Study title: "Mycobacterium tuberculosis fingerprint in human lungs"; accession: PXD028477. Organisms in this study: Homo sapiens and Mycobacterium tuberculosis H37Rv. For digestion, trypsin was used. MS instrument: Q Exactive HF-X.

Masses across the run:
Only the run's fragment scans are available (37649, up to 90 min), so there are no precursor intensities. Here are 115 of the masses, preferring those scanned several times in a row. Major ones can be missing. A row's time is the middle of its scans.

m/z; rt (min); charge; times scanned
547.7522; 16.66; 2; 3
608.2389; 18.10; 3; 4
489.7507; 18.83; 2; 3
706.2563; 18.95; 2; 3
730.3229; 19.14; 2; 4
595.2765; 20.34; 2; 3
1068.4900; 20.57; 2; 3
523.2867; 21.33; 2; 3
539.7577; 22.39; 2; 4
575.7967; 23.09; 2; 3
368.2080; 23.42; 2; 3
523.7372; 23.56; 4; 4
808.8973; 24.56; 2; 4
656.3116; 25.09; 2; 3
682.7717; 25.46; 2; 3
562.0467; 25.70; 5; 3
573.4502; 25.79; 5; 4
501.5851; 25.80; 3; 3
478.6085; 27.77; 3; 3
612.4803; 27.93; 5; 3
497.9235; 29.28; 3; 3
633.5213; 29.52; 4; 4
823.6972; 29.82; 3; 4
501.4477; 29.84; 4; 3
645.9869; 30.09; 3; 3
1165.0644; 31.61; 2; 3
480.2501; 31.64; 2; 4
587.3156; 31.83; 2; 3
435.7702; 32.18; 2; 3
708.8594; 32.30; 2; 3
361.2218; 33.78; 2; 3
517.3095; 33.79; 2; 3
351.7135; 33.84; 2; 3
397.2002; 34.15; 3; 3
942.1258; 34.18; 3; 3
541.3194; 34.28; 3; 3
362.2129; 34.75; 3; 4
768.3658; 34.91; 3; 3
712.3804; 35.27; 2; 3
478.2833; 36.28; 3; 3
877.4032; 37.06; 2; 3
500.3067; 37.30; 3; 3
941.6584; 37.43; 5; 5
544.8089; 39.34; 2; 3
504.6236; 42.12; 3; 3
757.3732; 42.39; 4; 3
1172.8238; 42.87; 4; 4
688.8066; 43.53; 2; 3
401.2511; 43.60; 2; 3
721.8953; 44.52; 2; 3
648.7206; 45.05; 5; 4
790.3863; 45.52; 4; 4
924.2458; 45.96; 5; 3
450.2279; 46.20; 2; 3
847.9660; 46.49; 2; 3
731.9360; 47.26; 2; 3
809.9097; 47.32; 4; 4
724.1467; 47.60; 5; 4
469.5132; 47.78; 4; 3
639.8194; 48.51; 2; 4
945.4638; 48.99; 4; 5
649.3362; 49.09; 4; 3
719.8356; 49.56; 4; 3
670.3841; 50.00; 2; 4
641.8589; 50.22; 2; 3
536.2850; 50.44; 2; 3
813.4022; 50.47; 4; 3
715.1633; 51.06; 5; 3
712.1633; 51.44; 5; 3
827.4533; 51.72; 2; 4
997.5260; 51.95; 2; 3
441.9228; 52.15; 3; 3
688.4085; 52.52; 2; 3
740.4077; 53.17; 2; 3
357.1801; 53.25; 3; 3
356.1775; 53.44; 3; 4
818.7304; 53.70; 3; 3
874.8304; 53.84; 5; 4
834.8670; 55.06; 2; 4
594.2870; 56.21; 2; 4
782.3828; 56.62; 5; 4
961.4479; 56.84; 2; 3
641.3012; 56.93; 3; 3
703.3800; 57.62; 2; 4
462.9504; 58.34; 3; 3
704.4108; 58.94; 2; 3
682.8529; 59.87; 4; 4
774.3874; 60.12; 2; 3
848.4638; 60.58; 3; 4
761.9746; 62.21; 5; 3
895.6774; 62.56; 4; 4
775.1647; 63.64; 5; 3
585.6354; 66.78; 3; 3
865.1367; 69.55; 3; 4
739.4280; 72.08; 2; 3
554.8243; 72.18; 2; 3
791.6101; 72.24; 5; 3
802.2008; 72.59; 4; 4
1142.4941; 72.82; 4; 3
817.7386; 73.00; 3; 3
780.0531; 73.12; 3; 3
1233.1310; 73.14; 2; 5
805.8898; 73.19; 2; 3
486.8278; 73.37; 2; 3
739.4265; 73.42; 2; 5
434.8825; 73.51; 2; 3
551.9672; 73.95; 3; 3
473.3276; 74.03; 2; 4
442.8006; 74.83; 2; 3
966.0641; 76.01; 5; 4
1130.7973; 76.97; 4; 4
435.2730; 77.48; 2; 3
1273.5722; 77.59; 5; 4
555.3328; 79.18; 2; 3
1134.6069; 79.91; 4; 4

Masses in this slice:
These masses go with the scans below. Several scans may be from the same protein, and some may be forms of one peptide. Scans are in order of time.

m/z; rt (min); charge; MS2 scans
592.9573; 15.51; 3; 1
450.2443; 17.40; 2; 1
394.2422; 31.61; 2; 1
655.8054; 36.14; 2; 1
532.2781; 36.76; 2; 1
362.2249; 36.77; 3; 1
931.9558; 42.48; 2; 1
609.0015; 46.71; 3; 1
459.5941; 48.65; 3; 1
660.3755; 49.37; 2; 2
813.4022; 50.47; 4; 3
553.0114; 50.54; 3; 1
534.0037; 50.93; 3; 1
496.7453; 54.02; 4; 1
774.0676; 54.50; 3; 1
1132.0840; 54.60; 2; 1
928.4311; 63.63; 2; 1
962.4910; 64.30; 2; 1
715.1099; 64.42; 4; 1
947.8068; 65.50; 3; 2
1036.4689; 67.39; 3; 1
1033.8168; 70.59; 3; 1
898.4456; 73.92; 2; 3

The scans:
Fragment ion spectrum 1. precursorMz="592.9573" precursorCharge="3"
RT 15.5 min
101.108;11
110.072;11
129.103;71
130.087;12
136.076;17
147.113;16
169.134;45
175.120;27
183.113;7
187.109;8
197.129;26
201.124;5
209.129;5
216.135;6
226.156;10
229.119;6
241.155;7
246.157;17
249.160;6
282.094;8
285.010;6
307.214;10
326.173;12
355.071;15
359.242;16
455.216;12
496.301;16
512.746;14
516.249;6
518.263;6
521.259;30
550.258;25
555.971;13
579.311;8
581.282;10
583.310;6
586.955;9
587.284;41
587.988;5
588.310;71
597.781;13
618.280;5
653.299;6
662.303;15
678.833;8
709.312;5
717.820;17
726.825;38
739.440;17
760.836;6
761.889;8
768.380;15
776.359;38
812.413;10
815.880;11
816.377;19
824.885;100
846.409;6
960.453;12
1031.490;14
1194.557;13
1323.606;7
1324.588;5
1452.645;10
What each peak is: no assignments
First choice: no peptide assigned

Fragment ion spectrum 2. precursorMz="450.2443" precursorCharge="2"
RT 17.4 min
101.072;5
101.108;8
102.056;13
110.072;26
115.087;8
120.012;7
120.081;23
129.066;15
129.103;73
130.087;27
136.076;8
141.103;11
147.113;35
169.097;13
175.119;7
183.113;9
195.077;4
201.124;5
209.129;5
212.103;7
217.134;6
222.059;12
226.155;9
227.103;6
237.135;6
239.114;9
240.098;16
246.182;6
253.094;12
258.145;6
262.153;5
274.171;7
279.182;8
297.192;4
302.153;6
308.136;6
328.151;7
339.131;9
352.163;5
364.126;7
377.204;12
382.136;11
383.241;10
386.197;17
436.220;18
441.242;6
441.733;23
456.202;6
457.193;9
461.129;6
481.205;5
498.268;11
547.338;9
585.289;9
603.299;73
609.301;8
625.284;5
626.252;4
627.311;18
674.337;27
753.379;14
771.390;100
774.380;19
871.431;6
What each peak is: 147.11 is y1+ +K | 377.20 is y3+ +TE | 603.30 is y5+ +PE | 302.15 is y5++ | 674.34 is y6+ +A | 771.39 is y7+ +P | 386.20 is y7++ | 226.16 is b2+ +KP | 297.19 is b3+ +A | 753.38 is b7+ | 129.10 is y1-H2O+ | 130.09 is y1-NH3+ | 258.15 is y2-H2O+ | 585.29 is y5-H2O+ | 209.13 is b2-NH3+ | 279.18 is b3-H2O+ | 101.11 is a1+ | 441.24 is parent-H2O++ | 441.73 is parent-NH3++ | 141.10 is internal-PA-CO | 169.10 is internal-PA | 227.10 is internal-PE | 328.15 is internal-PET | 457.19 is internal-PETE | 625.28 is internal-PAPETE | 102.06 is immonium E
First choice: KPAPETEK (0.99)
From: Complement C3 (C3, P01024)

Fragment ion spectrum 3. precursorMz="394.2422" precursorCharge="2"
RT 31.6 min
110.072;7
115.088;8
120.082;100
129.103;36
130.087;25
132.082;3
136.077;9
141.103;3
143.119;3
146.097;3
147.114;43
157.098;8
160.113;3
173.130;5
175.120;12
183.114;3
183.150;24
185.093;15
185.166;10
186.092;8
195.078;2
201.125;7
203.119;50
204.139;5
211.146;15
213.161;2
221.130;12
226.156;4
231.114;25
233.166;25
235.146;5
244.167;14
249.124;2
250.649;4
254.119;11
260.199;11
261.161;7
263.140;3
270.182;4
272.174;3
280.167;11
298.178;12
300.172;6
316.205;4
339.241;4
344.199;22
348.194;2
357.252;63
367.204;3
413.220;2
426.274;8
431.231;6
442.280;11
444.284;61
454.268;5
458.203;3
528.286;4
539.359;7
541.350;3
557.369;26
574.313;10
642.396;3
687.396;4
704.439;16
What each peak is: 147.11 is y1+ +K | 260.20 is y2+ +I | 357.25 is y3+ +P | 444.28 is y4+ +S | 557.37 is y5+ +I | 704.44 is y6+ +F | 231.11 is b2+ +T[-18.0106]F | 344.20 is b3+ +I | 431.23 is b4+ +S | 528.29 is b5+ +P | 129.10 is y1-H2O+ | 130.09 is y1-NH3+ | 339.24 is y3-H2O+ | 426.27 is y4-H2O+ | 539.36 is y5-H2O+ | 270.18 is y5-H2O++ | 413.22 is b4-H2O+ | 203.12 is a2+ | 316.21 is a3+ | 157.10 is internal-SP-CO | 173.13 is internal-IS-CO | 183.11 is internal-IS-H2O | 183.15 is internal-PI-CO | 185.09 is internal-SP | 201.13 is internal-IS | 211.15 is internal-PI | 233.17 is internal-FI-CO | 261.16 is internal-FI | 280.17 is internal-ISP-H2O | 298.18 is internal-ISP | 348.19 is internal-FIS | 120.08 is immonium F
First choice: T[-18.0106]FISPIK (0.90)
From: Complement C3 (C3, P01024)

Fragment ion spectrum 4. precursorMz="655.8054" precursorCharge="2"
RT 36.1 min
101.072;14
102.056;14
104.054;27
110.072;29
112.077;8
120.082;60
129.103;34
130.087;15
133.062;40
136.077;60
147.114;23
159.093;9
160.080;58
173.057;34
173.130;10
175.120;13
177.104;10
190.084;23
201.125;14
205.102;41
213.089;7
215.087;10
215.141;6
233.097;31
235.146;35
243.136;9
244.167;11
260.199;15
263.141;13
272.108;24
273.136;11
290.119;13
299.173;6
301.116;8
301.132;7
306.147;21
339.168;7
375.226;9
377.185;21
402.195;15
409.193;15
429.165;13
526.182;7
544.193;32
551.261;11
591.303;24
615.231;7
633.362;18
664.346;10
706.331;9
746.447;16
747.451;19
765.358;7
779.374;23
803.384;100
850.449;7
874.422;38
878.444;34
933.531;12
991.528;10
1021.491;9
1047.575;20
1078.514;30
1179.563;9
What each peak is: 147.11 is y1+ +K | 260.20 is y2+ +L | 375.23 is y3+ +D | 591.30 is y5+ +TD | 706.33 is y6+ +D | 803.38 is y7+ +P | 402.20 is y7++ | 874.42 is y8+ +A | 1021.49 is y9+ +F | 1078.51 is y10+ +G | 1179.56 is y11+ +T | 233.10 is b2+ +MT | 290.12 is b3+ +G | 129.10 is y1-H2O+ | 130.09 is y1-NH3+ | 215.09 is b2-H2O+ | 272.11 is b3-H2O+ | 205.10 is a2+ | 306.15 is internal-TGF | 377.19 is internal-TGFA | 429.17 is internal-PDTD | 544.19 is internal-PDTDD | 104.05 is immonium M | 120.08 is immonium F
First choice: MTGFAPDTDDLK (0.99)
From: Complement C3 (C3, P01024)

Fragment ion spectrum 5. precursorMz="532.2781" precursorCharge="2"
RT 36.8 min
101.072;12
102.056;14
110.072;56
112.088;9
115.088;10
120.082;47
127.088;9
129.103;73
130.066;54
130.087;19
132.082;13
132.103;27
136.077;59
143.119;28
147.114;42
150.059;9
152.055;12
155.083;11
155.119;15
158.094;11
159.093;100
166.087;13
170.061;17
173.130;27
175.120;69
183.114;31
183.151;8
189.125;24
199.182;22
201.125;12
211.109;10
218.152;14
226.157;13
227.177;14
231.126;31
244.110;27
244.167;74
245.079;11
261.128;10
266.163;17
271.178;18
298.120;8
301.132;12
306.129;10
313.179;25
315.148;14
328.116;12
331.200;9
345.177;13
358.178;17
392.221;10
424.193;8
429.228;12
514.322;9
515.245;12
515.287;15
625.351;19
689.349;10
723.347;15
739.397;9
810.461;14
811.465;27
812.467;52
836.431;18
What each peak is: 132.10 is y1+ +L | 189.13 is y2+ +G | 266.16 is b2+ +KH | 429.23 is b3+ +Y | 689.35 is b5+ +LM[+15.9949] | 345.18 is b5++ | 625.35 is b5-CH4SO+ | 424.19 is internal-YLM[+15.9949] | 110.07 is immonium H | 136.08 is immonium Y | 159.09 is immonium W
First choice: KHYLM[+15.9949]WGL (0.70) / other (0.30)
From: Complement C3 (C3, P01024), if the peptide is right

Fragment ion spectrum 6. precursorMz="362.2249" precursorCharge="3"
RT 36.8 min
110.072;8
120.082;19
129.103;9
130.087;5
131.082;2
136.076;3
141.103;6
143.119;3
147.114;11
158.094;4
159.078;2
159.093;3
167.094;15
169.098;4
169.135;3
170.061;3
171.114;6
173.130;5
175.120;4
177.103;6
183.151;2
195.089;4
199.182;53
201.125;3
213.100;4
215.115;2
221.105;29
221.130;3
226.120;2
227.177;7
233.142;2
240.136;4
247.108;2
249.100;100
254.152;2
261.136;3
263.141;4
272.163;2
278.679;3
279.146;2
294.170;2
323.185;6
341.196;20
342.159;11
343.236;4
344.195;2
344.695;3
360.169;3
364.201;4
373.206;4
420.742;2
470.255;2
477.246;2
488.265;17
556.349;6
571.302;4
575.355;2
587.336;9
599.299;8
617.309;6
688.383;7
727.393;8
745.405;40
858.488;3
What each peak is: 147.11 is y1+ +K | 341.20 is y2+ +H[+57.0215] | 488.27 is y3+ +F | 587.34 is y4+ +V | 294.17 is y4++ | 688.38 is y5+ +T | 344.70 is y5++ | 745.41 is y6+ +G | 373.21 is y6++ | 858.49 is y7+ +I | 227.18 is b2+ +LL | 129.10 is y1-H2O+ | 130.09 is y1-NH3+ | 323.19 is y2-H2O+ | 470.26 is y3-H2O+ | 727.39 is y6-H2O+ | 364.20 is y6-H2O++ | 420.74 is y7-H2O++ | 199.18 is a2+ | 131.08 is internal-GT-CO | 143.12 is internal-IG-CO | 159.08 is internal-GT | 171.11 is internal-IG | 173.13 is internal-TV-CO | 201.13 is internal-TV | 254.15 is internal-IGT-H2O | 272.16 is internal-IGT | 342.16 is internal-FH[+57.0215] | 110.07 is immonium H | 120.08 is immonium F
First choice: LLIGTVFH[+57.0215]K (0.85) / other (0.15)
From: Serum paraoxonase/arylesterase 1 (PON1, P27169) (or a close relative)

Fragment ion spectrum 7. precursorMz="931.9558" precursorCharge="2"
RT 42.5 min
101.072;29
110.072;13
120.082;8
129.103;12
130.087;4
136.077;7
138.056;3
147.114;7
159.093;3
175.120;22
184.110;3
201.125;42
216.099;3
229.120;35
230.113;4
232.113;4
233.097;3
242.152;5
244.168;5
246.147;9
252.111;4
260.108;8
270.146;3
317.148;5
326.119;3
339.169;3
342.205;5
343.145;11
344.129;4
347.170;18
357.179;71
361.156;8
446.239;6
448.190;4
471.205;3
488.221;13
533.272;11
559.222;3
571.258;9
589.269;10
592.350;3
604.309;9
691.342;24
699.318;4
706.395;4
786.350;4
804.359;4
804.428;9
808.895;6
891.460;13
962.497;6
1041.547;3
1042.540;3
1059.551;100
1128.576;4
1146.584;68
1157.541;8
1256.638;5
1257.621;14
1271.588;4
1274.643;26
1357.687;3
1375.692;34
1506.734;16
What each peak is: no assignments
First choice: no reliable match

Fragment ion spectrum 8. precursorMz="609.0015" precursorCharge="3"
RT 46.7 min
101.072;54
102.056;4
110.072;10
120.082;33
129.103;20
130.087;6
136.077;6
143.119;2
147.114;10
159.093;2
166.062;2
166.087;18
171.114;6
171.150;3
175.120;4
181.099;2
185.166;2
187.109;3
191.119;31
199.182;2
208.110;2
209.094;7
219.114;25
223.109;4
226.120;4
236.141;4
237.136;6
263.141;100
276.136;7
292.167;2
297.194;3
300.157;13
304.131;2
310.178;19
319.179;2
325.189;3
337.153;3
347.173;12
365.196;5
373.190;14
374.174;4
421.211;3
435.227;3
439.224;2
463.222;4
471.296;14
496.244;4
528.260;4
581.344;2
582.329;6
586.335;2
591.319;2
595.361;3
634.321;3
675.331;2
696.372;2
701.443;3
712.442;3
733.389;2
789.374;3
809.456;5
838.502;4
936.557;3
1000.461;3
What each peak is: 147.11 is y1+ +K | 471.30 is y5+ | 712.44 is y7+ +IQ | 237.14 is b2+ +VH | 365.20 is b3+ +Q | 528.26 is b4+ +Y | 675.33 is b5+ +F | 1000.46 is b8+ +N[-17.0265]VE | 129.10 is y1-H2O+ | 130.09 is y1-NH3+ | 582.33 is y6-NH3+ | 936.56 is y9-H2O+ | 226.12 is internal-PGA | 325.19 is internal-PGAV | 439.22 is internal-N[-17.0265]VEL | 101.07 is immonium Q | 102.06 is immonium E | 110.07 is immonium H | 120.08 is immonium F | 136.08 is immonium Y
First choice: VHQYFN[-17.0265]VELIQPGAVK (0.50) / other (0.50)
From: Complement C3 (C3, P01024), if the peptide is right

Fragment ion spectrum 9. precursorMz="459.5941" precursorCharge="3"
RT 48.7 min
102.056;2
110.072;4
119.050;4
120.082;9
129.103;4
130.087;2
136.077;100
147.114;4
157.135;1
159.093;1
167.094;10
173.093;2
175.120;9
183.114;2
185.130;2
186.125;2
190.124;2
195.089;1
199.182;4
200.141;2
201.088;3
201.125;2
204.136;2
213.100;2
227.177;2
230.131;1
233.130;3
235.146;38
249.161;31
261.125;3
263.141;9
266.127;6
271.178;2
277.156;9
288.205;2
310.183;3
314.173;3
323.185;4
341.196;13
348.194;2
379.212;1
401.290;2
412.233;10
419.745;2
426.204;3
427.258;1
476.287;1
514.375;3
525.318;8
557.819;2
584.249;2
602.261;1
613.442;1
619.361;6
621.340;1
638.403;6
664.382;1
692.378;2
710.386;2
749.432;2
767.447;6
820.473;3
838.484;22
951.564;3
What each peak is: 147.11 is y1+ +K | 341.20 is y2+ +H[+57.0215] | 412.23 is y3+ +A | 525.32 is y4+ +L | 638.40 is y5+ +L | 767.45 is y6+ +E | 838.48 is y7+ +A | 419.75 is y7++ | 951.56 is y8+ +I | 476.29 is y8++ | 557.82 is y9++ +Y | 263.14 is b2+ +YV | 426.20 is b3+ +Y | 129.10 is y1-H2O+ | 130.09 is y1-NH3+ | 323.19 is y2-H2O+ | 749.43 is y6-H2O+ | 820.47 is y7-H2O+ | 235.15 is a2+ | 157.14 is internal-IA-CO | 173.09 is internal-AE-CO | 185.13 is internal-IA | 199.18 is internal-LL-CO | 201.09 is internal-AE | 227.18 is internal-LL | 249.16 is internal-YI-CO | 266.13 is internal-AH[+57.0215] | 277.16 is internal-YI | 314.17 is internal-IAE | 348.19 is internal-YIA | 379.21 is internal-LAH[+57.0215] | 427.26 is internal-IAEL | 102.06 is immonium E | 110.07 is immonium H | 136.08 is immonium Y
First choice: YVYIAELLAH[+57.0215]K (0.75) / other (0.25)
From: Serum paraoxonase/arylesterase 1 (PON1, P27169), if the peptide is right

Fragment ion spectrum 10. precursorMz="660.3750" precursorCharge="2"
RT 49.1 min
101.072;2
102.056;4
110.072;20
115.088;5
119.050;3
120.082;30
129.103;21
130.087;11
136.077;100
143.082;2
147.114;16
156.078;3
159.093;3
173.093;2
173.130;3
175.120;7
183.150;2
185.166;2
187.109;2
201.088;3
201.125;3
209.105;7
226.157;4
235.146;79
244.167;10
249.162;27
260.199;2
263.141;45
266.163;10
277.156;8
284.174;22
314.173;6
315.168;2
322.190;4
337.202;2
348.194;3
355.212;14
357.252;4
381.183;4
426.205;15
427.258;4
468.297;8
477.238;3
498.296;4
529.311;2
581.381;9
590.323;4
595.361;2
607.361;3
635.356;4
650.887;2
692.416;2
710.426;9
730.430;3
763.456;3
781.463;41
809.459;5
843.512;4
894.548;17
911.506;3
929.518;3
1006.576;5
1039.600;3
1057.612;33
What each peak is: 147.11 is y1+ +K | 284.17 is y2+ +H | 355.21 is y3+ +A | 468.30 is y4+ +L | 581.38 is y5+ +L | 710.43 is y6+ +E | 781.46 is y7+ +A | 894.55 is y8+ +I | 1057.61 is y9+ +Y | 529.31 is y9++ | 263.14 is b2+ +YV | 426.21 is b3+ +Y | 129.10 is y1-H2O+ | 130.09 is y1-NH3+ | 266.16 is y2-H2O+ | 337.20 is y3-H2O+ | 692.42 is y6-H2O+ | 763.46 is y7-H2O+ | 1039.60 is y9-H2O+ | 235.15 is a2+ | 173.09 is internal-AE-CO | 201.09 is internal-AE | 209.11 is internal-AH | 249.16 is internal-YI-CO | 277.16 is internal-YI | 314.17 is internal-IAE | 322.19 is internal-LAH | 348.19 is internal-YIA | 427.26 is internal-IAEL | 477.24 is internal-YIAE | 102.06 is immonium E | 110.07 is immonium H | 136.08 is immonium Y
First choice: YVYIAELLAHK (0.99)
From: Serum paraoxonase/arylesterase 1 (PON1, P27169)

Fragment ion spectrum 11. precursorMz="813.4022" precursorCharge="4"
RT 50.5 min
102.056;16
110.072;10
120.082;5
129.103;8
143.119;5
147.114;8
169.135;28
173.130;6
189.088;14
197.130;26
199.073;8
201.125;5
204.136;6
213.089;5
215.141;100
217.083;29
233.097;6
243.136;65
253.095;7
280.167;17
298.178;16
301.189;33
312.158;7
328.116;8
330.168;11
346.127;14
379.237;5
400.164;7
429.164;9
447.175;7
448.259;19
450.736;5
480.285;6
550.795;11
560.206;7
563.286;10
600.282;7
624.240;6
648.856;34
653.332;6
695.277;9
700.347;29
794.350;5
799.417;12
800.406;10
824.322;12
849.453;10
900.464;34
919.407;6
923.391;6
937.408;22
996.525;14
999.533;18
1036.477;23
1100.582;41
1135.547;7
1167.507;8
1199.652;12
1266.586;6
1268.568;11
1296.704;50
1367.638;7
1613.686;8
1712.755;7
What each peak is: 147.11 is y1+ +K | 204.14 is y2+ +G | 301.19 is y3+ +P | 448.26 is y4+ +F | 563.29 is y5+ +D | 700.35 is y6+ +H | 799.42 is y7+ +V | 900.46 is y8+ +T | 450.74 is y8++ | 999.53 is y9+ +V | 1100.58 is y10+ +T | 550.80 is y10++ | 1199.65 is y11+ +V | 1296.70 is y12+ +P | 648.86 is y12++ | 243.14 is b2+ +LE | 330.17 is b3+ +S | 919.41 is b8+ | 129.10 is y1-H2O+ | 312.16 is b3-H2O+ | 215.14 is a2+ | 169.14 is internal-VP-CO | 173.13 is internal-VT-CO | 189.09 is internal-ES-CO | 197.13 is internal-VP | 199.07 is internal-ES-H2O | 201.13 is internal-VT | 217.08 is internal-ES | 233.10 is internal-TM | 253.10 is internal-HD | 280.17 is internal-PVT-H2O | 298.18 is internal-PVT | 328.12 is internal-ESE-H2O | 346.13 is internal-ESE | 400.16 is internal-HDF | 447.18 is internal-SEET | 102.06 is immonium E | 110.07 is immonium H | 120.08 is immonium F
First choice: LESEETMVLEAHDAQGDVPVTVTVHDFPGK (0.99)
From: Complement C3 (C3, P01024)

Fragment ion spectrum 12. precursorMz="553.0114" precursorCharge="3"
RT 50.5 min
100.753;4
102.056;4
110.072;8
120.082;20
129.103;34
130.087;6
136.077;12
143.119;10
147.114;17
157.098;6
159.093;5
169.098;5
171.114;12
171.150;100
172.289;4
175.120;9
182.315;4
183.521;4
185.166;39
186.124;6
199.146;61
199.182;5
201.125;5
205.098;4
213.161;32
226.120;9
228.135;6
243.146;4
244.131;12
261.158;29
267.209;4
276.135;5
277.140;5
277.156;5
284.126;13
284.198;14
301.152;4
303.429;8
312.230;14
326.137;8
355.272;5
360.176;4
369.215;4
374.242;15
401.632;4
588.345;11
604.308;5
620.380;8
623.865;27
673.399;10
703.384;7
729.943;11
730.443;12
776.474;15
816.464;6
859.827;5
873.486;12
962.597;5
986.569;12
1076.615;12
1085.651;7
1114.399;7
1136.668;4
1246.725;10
What each peak is: 147.11 is y1+ +K | 261.16 is y2+ +N | 374.24 is y3+ +L | 620.38 is y5+ +FV | 776.47 is y7+ +GV | 1076.62 is y9+ +DK[+57.0215] | 588.35 is y10++ +V | 1246.73 is y11+ +A | 623.87 is y11++ | 673.40 is y12++ +V | 729.94 is y13++ +L | 199.15 is b2+ +VV | 312.23 is b3+ +L | 129.10 is y1-H2O+ | 130.09 is y1-NH3+ | 243.15 is y2-H2O+ | 244.13 is y2-NH3+ | 171.15 is a2+ | 143.12 is internal-VA-CO | 157.10 is internal-GV | 171.11 is internal-VA | 185.17 is internal-VL-CO | 213.16 is internal-VL | 228.14 is internal-LN | 284.20 is internal-LVA | 301.15 is internal-DK[+57.0215] | 120.08 is immonium F | 730.44 is y13++ M+1
First choice: VVLVAVDK[+57.0215]GVFVLNK (0.70) / VVLVAVD[+57.0215]KGVFVLNK (0.05) / other (0.25)
Same sequence; the site is what is uncertain.
From: Complement C3 (C3, P01024), if the peptide is right

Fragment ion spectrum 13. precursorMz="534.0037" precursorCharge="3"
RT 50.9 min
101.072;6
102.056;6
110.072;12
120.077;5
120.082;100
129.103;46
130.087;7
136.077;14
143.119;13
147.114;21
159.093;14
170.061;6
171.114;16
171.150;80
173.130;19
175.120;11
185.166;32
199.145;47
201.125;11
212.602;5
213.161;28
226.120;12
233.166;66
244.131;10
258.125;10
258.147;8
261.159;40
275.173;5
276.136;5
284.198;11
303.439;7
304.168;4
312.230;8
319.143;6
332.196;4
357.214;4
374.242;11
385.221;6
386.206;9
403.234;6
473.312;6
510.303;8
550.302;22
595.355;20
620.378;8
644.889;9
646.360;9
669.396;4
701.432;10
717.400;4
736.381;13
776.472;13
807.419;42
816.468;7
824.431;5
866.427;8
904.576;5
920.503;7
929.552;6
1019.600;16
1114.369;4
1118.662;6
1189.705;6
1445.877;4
What each peak is: 147.11 is y1+ +K | 261.16 is y2+ +N | 374.24 is y3+ +L | 473.31 is y4+ +V | 620.38 is y5+ +F | 776.47 is y7+ +GV | 904.58 is y8+ +K | 1019.60 is y9+ +D | 510.30 is y9++ | 1118.66 is y10+ +V | 1189.71 is y11+ +A | 595.36 is y11++ | 644.89 is y12++ +V | 701.43 is y13++ +L | 199.15 is b2+ +VV | 312.23 is b3+ +L | 129.10 is y1-H2O+ | 130.09 is y1-NH3+ | 244.13 is y2-NH3+ | 357.21 is y3-NH3+ | 171.15 is a2+ | 143.12 is internal-VA-CO | 171.11 is internal-VA | 185.17 is internal-VL-CO | 213.16 is internal-VL | 284.20 is internal-LVA | 304.17 is internal-GVF | 403.23 is internal-GVFV | 120.08 is immonium F
First choice: VVLVAVDKGVFVLNK (0.99)
From: Complement C3 (C3, P01024)

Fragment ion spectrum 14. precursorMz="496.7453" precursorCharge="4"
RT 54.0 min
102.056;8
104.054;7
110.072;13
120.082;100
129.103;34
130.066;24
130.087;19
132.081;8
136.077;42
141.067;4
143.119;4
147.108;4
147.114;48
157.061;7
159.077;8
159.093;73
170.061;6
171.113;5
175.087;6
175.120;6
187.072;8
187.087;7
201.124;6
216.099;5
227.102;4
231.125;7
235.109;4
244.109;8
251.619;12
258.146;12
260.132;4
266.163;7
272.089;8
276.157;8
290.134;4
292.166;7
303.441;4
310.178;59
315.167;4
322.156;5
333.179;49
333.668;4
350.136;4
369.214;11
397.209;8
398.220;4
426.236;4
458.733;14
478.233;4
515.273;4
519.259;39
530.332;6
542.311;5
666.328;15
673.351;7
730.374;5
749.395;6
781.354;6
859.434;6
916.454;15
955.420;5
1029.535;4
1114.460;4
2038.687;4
What each peak is: 147.11 is y1+ +K | 276.16 is y2+ +E | 333.18 is y3+ +G | 519.26 is y4+ +W | 260.13 is y4++ | 666.33 is y5+ +F | 333.67 is y5++ | 781.35 is y6+ +D | 955.42 is y8+ +SS | 266.16 is b2+ +KH | 542.31 is b4+ +YL | 673.35 is b5+ +M | 859.43 is b6+ +W | 916.45 is b7+ +G | 458.73 is b7++ | 1029.54 is b8+ +L | 515.27 is b8++ | 129.10 is y1-H2O+ | 130.09 is y1-NH3+ | 258.15 is y2-H2O+ | 315.17 is y3-H2O+ | 251.62 is y4-NH3++ | 143.12 is internal-GL-CO | 159.08 is internal-GE-CO | 171.11 is internal-GL | 187.07 is internal-GE | 201.12 is internal-LS | 244.11 is internal-WG | 350.14 is internal-SDF | 102.06 is immonium E | 104.05 is immonium M | 110.07 is immonium H | 120.08 is immonium F | 136.08 is immonium Y | 159.09 is immonium W
First choice: KHYLMWGLSSDFWGEK (0.99)
From: Complement C3 (C3, P01024)

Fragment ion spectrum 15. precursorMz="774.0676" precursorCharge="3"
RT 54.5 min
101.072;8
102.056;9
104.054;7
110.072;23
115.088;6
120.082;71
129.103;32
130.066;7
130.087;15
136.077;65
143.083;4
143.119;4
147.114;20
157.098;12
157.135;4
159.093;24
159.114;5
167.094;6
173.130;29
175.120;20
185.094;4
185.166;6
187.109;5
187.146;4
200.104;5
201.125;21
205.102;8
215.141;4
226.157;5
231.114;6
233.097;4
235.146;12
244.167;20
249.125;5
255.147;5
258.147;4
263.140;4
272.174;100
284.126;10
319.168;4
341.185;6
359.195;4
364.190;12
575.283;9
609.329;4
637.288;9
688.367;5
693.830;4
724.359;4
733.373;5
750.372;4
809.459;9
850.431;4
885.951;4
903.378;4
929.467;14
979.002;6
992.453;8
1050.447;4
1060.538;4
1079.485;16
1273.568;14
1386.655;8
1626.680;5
What each peak is: 175.12 is y1+ +R | 733.37 is y6+ | 992.45 is y9+ +GSD | 1079.49 is y10+ +S | 1273.57 is y11+ +H[+57.0215] | 637.29 is y11++ | 1386.66 is y12+ +L | 693.83 is y12++ | 750.37 is y13++ +I | 850.43 is y15++ +TV | 885.95 is y16++ +A | 929.47 is y17++ +S | 979.00 is y18++ +V | 1060.54 is y19++ +Y | 201.13 is b2+ +SL | 364.19 is b3+ +Y | 173.13 is a2+ | 258.15 is internal-VSA | 359.20 is internal-VSAT | 101.07 is immonium Q | 102.06 is immonium E | 104.05 is immonium M | 110.07 is immonium H | 136.08 is immonium Y
First choice: SLYVSATVILH[+57.0215]SGSDMVQAER (0.90)
From: Complement C3 (C3, P01024)

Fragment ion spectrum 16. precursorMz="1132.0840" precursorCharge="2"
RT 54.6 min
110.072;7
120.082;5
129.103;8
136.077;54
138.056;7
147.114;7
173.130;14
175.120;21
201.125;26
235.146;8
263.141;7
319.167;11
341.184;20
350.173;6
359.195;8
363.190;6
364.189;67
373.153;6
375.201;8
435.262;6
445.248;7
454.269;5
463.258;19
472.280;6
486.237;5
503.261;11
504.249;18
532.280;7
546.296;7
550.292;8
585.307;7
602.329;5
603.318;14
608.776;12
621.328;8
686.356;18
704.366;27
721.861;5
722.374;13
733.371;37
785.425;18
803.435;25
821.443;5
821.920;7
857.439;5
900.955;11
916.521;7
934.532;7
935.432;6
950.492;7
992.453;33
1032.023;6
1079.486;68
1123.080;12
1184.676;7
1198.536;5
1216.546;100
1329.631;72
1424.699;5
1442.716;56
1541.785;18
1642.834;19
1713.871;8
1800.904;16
Compared with scan 15, this peptide measures about 57.03 Da lighter. The peaks in common include that scan's b2+, b3+, y1+, y6+, y9+ and y10+. Moved by the same mass, divided by the ion's charge: scan 15's y11+ to 1216.55, y11++ to 608.78, y12+ to 1329.63, y13++ to 721.86, y15++ to 821.92.
What each peak is: 175.12 is y1+ +R | 375.20 is y3+ +AE | 503.26 is y4+ +Q | 602.33 is y5+ +V | 733.37 is y6+ +M | 935.43 is y8+ +SD | 992.45 is y9+ +G | 1079.49 is y10+ +S | 1216.55 is y11+ +H | 608.78 is y11++ | 1329.63 is y12+ +L | 1442.72 is y13+ +I | 721.86 is y13++ | 1541.79 is y14+ +V | 1642.83 is y15+ +T | 821.92 is y15++ | 1713.87 is y16+ +A | 857.44 is y16++ | 1800.90 is y17+ +S | 900.96 is y17++ | 950.49 is y18++ +V | 1032.02 is y19++ +Y | 201.13 is b2+ +SL | 364.19 is b3+ +Y | 463.26 is b4+ +V | 550.29 is b5+ +S | 621.33 is b6+ +A | 722.37 is b7+ +T | 821.44 is b8+ +V | 934.53 is b9+ +I | 1184.68 is b11+ +LH | 486.24 is y4-NH3+ | 585.31 is y5-NH3+ | 1198.54 is y11-H2O+ | 1424.70 is y13-H2O+ | 445.25 is b4-H2O+ | 532.28 is b5-H2O+ | 603.32 is b6-H2O+ | 704.37 is b7-H2O+ | 803.44 is b8-H2O+ | 916.52 is b9-H2O+ | 173.13 is a2+ | 435.26 is a4+ | 1123.08 is parent-H2O++ | 235.15 is internal-YV-CO | 263.14 is internal-YV | 350.17 is internal-YVS | 359.20 is internal-VSAT | 110.07 is immonium H | 136.08 is immonium Y
First choice: SLYVSATVILHSGSDMVQAER (0.99)
From: Complement C3 (C3, P01024)

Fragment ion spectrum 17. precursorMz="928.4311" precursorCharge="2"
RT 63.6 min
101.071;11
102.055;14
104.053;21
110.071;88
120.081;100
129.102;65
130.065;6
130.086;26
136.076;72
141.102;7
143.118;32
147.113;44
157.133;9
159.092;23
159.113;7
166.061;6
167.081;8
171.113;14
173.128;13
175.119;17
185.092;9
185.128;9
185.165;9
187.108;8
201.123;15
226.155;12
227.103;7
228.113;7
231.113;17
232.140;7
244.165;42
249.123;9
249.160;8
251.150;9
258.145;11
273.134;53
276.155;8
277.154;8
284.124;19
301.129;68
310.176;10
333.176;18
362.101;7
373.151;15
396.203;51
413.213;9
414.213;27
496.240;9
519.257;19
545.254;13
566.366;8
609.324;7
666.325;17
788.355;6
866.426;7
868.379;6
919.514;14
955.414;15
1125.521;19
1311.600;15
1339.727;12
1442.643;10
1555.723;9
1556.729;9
Against scan 14, this peptide measures about 128.10 Da lighter. Shared peaks include scan 14's y1+, y2+, y3+, y4+, y5+ and y8+. Moved by the same mass: that scan's b4+ to 414.21 (b3+ here), b5+ to 545.25 (b4+ here), b7+ to 788.36 (b6+ here).
What each peak is: 147.11 is y1+ +K | 276.16 is y2+ +E | 333.18 is y3+ +G | 519.26 is y4+ +W | 666.33 is y5+ +F | 868.38 is y7+ +SD | 955.41 is y8+ +S | 1125.52 is y10+ +GL | 1311.60 is y11+ +W | 1442.64 is y12+ +M | 1555.72 is y13+ +L | 301.13 is b2+ +HY | 414.21 is b3+ +L | 545.25 is b4+ +M | 788.36 is b6+ +WG | 129.10 is y1-H2O+ | 130.09 is y1-NH3+ | 258.15 is y2-H2O+ | 396.20 is b3-H2O+ | 273.13 is a2+ | 143.12 is internal-GL-CO | 171.11 is internal-GL | 173.13 is internal-LS-CO | 201.12 is internal-LS | 249.16 is internal-YL-CO | 277.15 is internal-YL | 373.15 is internal-WGE | 102.06 is immonium E | 104.05 is immonium M | 110.07 is immonium H | 120.08 is immonium F | 136.08 is immonium Y | 159.09 is immonium W | 1556.73 is y13+ M+1
First choice: HYLMWGLSSDFWGEK (0.99)
From: Complement C3 (C3, P01024)

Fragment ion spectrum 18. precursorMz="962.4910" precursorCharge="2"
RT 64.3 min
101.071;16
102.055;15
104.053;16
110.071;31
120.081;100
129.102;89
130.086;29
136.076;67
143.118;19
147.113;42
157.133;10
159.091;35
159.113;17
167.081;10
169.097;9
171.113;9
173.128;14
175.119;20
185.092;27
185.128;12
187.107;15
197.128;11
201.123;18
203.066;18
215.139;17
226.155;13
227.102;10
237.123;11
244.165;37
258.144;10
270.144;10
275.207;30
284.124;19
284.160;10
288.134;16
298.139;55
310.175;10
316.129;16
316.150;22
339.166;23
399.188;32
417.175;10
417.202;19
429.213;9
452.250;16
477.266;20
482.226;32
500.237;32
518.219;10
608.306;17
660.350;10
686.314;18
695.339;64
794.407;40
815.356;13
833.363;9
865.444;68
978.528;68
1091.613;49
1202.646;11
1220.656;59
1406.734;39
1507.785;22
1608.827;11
What each peak is: 147.11 is y1+ +K | 275.21 is y2+ +K | 477.27 is y4+ +SD | 608.31 is y5+ +M | 695.34 is y6+ +S | 794.41 is y7+ +V | 865.44 is y8+ +A | 978.53 is y9+ +L | 1091.61 is y10+ +I | 1220.66 is y11+ +E | 1406.73 is y12+ +W | 1507.79 is y13+ +T | 1608.83 is y14+ +T | 203.07 is b2+ +DS | 316.15 is b3+ +I | 417.20 is b4+ +T | 833.36 is b7+ +TWE | 129.10 is y1-H2O+ | 130.09 is y1-NH3+ | 1202.65 is y11-H2O+ | 298.14 is b3-H2O+ | 399.19 is b4-H2O+ | 500.24 is b5-H2O+ | 686.31 is b6-H2O+ | 815.36 is b7-H2O+ | 143.12 is internal-AV-CO | 157.13 is internal-LA-CO | 159.11 is internal-VS-CO | 169.10 is internal-VS-H2O | 171.11 is internal-AV | 173.13 is internal-SI-CO | 185.13 is internal-LA | 187.11 is internal-VS | 197.13 is internal-IT-H2O | 201.12 is internal-SI | 215.14 is internal-IT | 258.14 is internal-AVS | 288.13 is internal-TW | 316.13 is internal-WE | 417.18 is internal-TWE | 429.21 is internal-WEI | 102.06 is immonium E | 104.05 is immonium M | 159.09 is immonium W
First choice: DSITTWEILAVSMSDKK (0.99)
From: Complement C3 (C3, P01024)

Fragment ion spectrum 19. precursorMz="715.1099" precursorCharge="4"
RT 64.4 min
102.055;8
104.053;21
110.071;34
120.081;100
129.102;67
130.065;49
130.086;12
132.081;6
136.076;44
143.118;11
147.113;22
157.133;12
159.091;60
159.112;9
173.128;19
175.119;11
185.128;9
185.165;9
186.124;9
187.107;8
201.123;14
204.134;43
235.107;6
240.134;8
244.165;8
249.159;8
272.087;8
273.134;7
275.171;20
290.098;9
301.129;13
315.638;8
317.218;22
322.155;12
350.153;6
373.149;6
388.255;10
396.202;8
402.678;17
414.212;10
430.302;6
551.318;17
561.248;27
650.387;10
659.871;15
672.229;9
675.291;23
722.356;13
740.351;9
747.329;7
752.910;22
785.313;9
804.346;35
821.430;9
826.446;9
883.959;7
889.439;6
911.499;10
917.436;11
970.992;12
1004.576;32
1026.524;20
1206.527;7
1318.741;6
Against scan 17, this peptide measures about 1001.56 Da heavier. Recurring here: scan 17's b2+, b3+ and y1+.
What each peak is: 147.11 is y1+ +K | 204.13 is y2+ +G | 317.22 is y3+ +I | 159.11 is y3++ | 430.30 is y4+ +I | 1004.58 is y9+ | 1318.74 is y12+ +GEK | 659.87 is y12++ | 752.91 is y13++ +W | 826.45 is y14++ +F | 883.96 is y15++ +D | 970.99 is y17++ +SS | 301.13 is b2+ +HY | 414.21 is b3+ +L | 561.25 is b4+ +M[+15.9949] | 747.33 is b5+ +W | 804.35 is b6+ +G | 402.68 is b6++ | 917.44 is b7+ +L | 1206.53 is b10+ +SSD | 129.10 is y1-H2O+ | 130.09 is y1-NH3+ | 186.12 is y2-H2O+ | 187.11 is y2-NH3+ | 396.20 is b3-H2O+ | 740.35 is b6-CH4SO+ | 273.13 is a2+ | 889.44 is a7+ | 173.13 is internal-LS-CO | 201.12 is internal-LS | 272.09 is internal-SSD-H2O | 290.10 is internal-SSD | 373.15 is internal-WGE | 102.06 is immonium E | 104.05 is immonium M | 110.07 is immonium H | 120.08 is immonium F | 136.08 is immonium Y | 159.09 is immonium W
First choice: HYLM[+15.9949]WGLSSDFWGEKPNLSYIIGK (0.99)
From: Complement C3 (C3, P01024)

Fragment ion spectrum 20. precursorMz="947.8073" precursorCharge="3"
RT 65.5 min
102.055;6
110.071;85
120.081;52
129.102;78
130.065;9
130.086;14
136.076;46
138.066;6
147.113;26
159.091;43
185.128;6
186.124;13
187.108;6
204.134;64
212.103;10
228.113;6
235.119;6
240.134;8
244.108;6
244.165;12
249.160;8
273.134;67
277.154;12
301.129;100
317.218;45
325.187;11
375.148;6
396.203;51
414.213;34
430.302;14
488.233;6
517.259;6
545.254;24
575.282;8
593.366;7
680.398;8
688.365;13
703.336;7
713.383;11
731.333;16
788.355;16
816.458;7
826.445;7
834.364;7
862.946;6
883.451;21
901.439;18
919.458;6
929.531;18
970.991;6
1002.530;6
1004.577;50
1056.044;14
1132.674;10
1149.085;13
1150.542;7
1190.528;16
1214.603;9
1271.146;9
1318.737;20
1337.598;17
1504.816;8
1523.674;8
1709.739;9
Against scan 19, the neutral mass is about 16.01 Da lighter. Recurring here: scan 19's y1+, y2+, y3+, y4+, y9+, y12+, y14++ and y17++. Shifted by that mass: scan 19's b5+ to 731.33, b7+ to 901.44, b10+ to 1190.53.
What each peak is: 147.11 is y1+ +K | 204.13 is y2+ +G | 317.22 is y3+ +I | 430.30 is y4+ +I | 593.37 is y5+ +Y | 680.40 is y6+ +S | 1004.58 is y9+ +PNL | 1132.67 is y10+ +K | 1318.74 is y12+ +GE | 1504.82 is y13+ +W | 826.45 is y14++ +F | 970.99 is y17++ +SSD | 1056.04 is y19++ +GL | 1149.09 is y20++ +W | 1214.60 is y21++ +M | 1271.15 is y22++ +L | 301.13 is b2+ +HY | 414.21 is b3+ +L | 545.25 is b4+ +M | 273.13 is b4++ | 731.33 is b5+ +W | 788.36 is b6+ +G | 901.44 is b7+ +L | 1190.53 is b10+ +SSD | 1337.60 is b11+ +F | 1523.67 is b12+ +W | 1709.74 is b14+ +GE | 129.10 is y1-H2O+ | 130.09 is y1-NH3+ | 186.12 is y2-H2O+ | 187.11 is y2-NH3+ | 396.20 is b3-H2O+ | 517.26 is a4+ | 703.34 is a5+ | 212.10 is internal-PN | 244.11 is internal-WG | 249.16 is internal-YL-CO | 277.15 is internal-YL | 325.19 is internal-PNL | 375.15 is internal-MWG | 488.23 is internal-LMWG | 575.28 is internal-PNLSY | 688.37 is internal-PNLSYI | 102.06 is immonium E | 110.07 is immonium H | 120.08 is immonium F | 136.08 is immonium Y | 159.09 is immonium W
First choice: HYLMWGLSSDFWGEKPNLSYIIGK (0.99)
From: Complement C3 (C3, P01024)

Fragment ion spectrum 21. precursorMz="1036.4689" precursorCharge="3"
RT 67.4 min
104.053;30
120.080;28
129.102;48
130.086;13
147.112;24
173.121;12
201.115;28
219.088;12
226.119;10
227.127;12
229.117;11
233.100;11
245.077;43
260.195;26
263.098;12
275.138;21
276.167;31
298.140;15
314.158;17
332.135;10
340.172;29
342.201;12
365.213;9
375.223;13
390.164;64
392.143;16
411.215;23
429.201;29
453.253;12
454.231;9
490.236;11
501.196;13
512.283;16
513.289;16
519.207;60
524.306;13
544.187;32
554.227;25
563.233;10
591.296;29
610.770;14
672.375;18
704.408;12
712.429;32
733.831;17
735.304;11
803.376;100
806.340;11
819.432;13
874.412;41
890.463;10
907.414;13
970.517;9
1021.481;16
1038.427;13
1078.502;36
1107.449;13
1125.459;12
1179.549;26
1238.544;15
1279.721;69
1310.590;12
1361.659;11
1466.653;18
Relative to scan 4, this peptide measures about 1796.79 Da heavier. The peaks in common include that scan's y2+, y3+, y5+, y7+, y8+, y9+, y10+ and y11+.
What each peak is: 147.11 is y1+ +K | 260.20 is y2+ +L | 375.22 is y3+ +D | 591.30 is y5+ +TD | 803.38 is y7+ +PD | 874.41 is y8+ +A | 1021.48 is y9+ +F | 1078.50 is y10+ +G | 1179.55 is y11+ +T | 1310.59 is y12+ +M | 735.30 is b6+ | 806.34 is b7+ +A | 1038.43 is b9+ +TM | 1125.46 is b10+ +S | 563.23 is b10++ | 1238.54 is b11+ +I | 1466.65 is b13+ +LD | 733.83 is b13++ | 129.10 is y1-H2O+ | 130.09 is y1-NH3+ | 429.20 is y8-NH3++ | 1107.45 is b10-H2O+ | 554.23 is b10-H2O++ | 610.77 is b11-H2O++ | 229.12 is internal-LD | 342.20 is internal-ILD | 544.19 is internal-PDTDD | 104.05 is immonium M | 120.08 is immonium F
First choice: YRGDQDATMSILDISMMTGFAPDTDDLK (0.99)
From: Complement C3 (C3, P01024)

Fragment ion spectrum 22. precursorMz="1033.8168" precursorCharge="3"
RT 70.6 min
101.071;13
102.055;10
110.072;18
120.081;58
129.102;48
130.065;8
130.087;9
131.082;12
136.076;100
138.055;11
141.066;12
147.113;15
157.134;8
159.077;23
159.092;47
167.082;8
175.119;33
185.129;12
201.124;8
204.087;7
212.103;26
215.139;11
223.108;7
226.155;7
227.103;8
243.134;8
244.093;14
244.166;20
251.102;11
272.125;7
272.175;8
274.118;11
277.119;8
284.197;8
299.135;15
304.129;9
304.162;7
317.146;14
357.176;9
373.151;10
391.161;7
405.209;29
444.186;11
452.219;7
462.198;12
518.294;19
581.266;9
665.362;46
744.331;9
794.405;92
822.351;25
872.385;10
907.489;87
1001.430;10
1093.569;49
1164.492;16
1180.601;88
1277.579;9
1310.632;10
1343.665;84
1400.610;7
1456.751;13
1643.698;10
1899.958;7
What each peak is: 175.12 is y1+ +R | 304.16 is y2+ +E | 405.21 is y3+ +T | 518.29 is y4+ +I | 665.36 is y5+ +F | 794.41 is y6+ +E | 907.49 is y7+ +I | 1093.57 is y8+ +W | 1180.60 is y9+ +S | 1343.67 is y10+ +Y | 1456.75 is y11+ +I | 1899.96 is y15+ | 1310.63 is y20++ | 159.08 is b2+ +AS | 317.15 is b4+ +AS | 1400.61 is b12+ | 1643.70 is b14+ +NE | 822.35 is b14++ | 141.07 is b2-H2O+ | 212.10 is b3-H2O+ | 299.14 is b4-H2O+ | 462.20 is b5-H2O+ | 131.08 is a2+ | 201.12 is internal-SL | 215.14 is internal-IT | 223.11 is internal-SY-CO | 243.13 is internal-EI | 244.09 is internal-NE | 251.10 is internal-SY | 274.12 is internal-SW | 277.12 is internal-EF | 357.18 is internal-LNE | 101.07 is immonium Q | 102.06 is immonium E | 110.07 is immonium H | 120.08 is immonium F | 136.08 is immonium Y | 159.09 is immonium W
First choice: ASASYYEQYHSLNEIYSWIEFITER (0.99)
From: Carboxypeptidase B2 (CPB2, Q96IY4)

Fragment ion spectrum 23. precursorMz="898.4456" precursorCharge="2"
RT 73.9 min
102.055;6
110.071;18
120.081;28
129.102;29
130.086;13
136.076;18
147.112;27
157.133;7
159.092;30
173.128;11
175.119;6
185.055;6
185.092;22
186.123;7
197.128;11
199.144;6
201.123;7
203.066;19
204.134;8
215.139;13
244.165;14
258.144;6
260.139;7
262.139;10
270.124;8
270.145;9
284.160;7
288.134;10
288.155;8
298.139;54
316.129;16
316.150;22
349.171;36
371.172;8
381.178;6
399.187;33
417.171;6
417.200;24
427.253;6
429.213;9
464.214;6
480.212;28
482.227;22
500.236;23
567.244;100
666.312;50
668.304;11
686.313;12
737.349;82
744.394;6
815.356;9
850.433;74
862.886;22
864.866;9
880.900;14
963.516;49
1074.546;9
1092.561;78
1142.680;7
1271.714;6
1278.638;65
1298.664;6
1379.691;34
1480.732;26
Relative to scan 18, the neutral mass is about 128.09 Da lighter. Shared peaks include scan 18's b2+, b3+, b4+ and y1+. Shifted by that mass: scan 18's y4+ to 349.17 (y3+ here), y5+ to 480.21 (y4+ here), y6+ to 567.24 (y5+ here), y7+ to 666.31 (y6+ here), y8+ to 737.35 (y7+ here).
What each peak is: 147.11 is y1+ +K | 262.14 is y2+ +D | 349.17 is y3+ +S | 480.21 is y4+ +M | 567.24 is y5+ +S | 666.31 is y6+ +V | 737.35 is y7+ +A | 850.43 is y8+ +L | 963.52 is y9+ +I | 1092.56 is y10+ +E | 1278.64 is y11+ +W | 1379.69 is y12+ +T | 1480.73 is y13+ +T | 203.07 is b2+ +DS | 316.15 is b3+ +I | 417.20 is b4+ +T | 129.10 is y1-H2O+ | 130.09 is y1-NH3+ | 1074.55 is y10-H2O+ | 185.06 is b2-H2O+ | 298.14 is b3-H2O+ | 399.19 is b4-H2O+ | 500.24 is b5-H2O+ | 686.31 is b6-H2O+ | 815.36 is b7-H2O+ | 1298.66 is b12-H2O+ | 288.16 is a3+ | 173.13 is internal-SI-CO | 197.13 is internal-IT-H2O | 201.12 is internal-SI | 215.14 is internal-IT | 258.14 is internal-AVS | 260.14 is internal-TW-CO | 270.12 is internal-TW-H2O | 288.13 is internal-TW | 316.13 is internal-WE | 427.25 is internal-EILA | 429.21 is internal-WEI | 102.06 is immonium E | 159.09 is immonium W
First choice: DSITTWEILAVSMSDK (0.99)
From: Complement C3 (C3, P01024)

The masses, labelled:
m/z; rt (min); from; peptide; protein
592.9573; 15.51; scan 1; unknown; -
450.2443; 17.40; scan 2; KPAPETEK; C3
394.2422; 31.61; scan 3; T[-18.0106]FISPIK; C3
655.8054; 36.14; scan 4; MTGFAPDTDDLK; C3
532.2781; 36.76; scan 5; KHYLM[+15.9949]WGL (uncertain); C3, if the peptide is right
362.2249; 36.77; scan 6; LLIGTVFH[+57.0215]K; PON1 (or a close relative)
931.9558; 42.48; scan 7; unknown; -
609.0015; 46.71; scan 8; VHQYFN[-17.0265]VELIQPGAVK (uncertain); C3, if the peptide is right
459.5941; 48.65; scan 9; YVYIAELLAH[+57.0215]K (uncertain); PON1, if the peptide is right
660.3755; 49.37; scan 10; YVYIAELLAHK; PON1
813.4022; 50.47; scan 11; LESEETMVLEAHDAQGDVPVTVTVHDFPGK; C3
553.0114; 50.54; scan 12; VVLVAVDK[+57.0215]GVFVLNK (uncertain); C3, if the peptide is right
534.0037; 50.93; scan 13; VVLVAVDKGVFVLNK; C3
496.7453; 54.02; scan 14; KHYLMWGLSSDFWGEK; C3
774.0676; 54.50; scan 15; SLYVSATVILH[+57.0215]SGSDMVQAER; C3
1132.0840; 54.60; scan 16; SLYVSATVILHSGSDMVQAER; C3
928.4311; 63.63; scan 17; HYLMWGLSSDFWGEK; C3
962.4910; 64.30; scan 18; DSITTWEILAVSMSDKK; C3
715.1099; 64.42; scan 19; HYLM[+15.9949]WGLSSDFWGEKPNLSYIIGK; C3
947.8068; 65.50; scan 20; HYLMWGLSSDFWGEKPNLSYIIGK; C3
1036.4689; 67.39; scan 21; YRGDQDATMSILDISMMTGFAPDTDDLK; C3
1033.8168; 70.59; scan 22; ASASYYEQYHSLNEIYSWIEFITER; CPB2
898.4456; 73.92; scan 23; DSITTWEILAVSMSDK; C3

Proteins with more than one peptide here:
- Scans 2, 3, 4, 11, 13, 14, 15, 16, 17, 18, 19, 20, 21 and 23: 12 peptides of Complement C3 (C3, P01024). These scans cover residues 36-65, 323-343, 593-607, 797-813, 1368-1375, 1392-1419, 1583-1589 and 1600-1624 of its 1663 residues. Scans 5, 8 and 12 may belong here too.
- Scans 6 and 10: 2 peptides of Serum paraoxonase/arylesterase 1 (PON1, P27169). These scans cover residues 234-244 and 341-349 of its 355 residues. 1 of the peptides could also come from a close relative. Scan 9 may belong here too.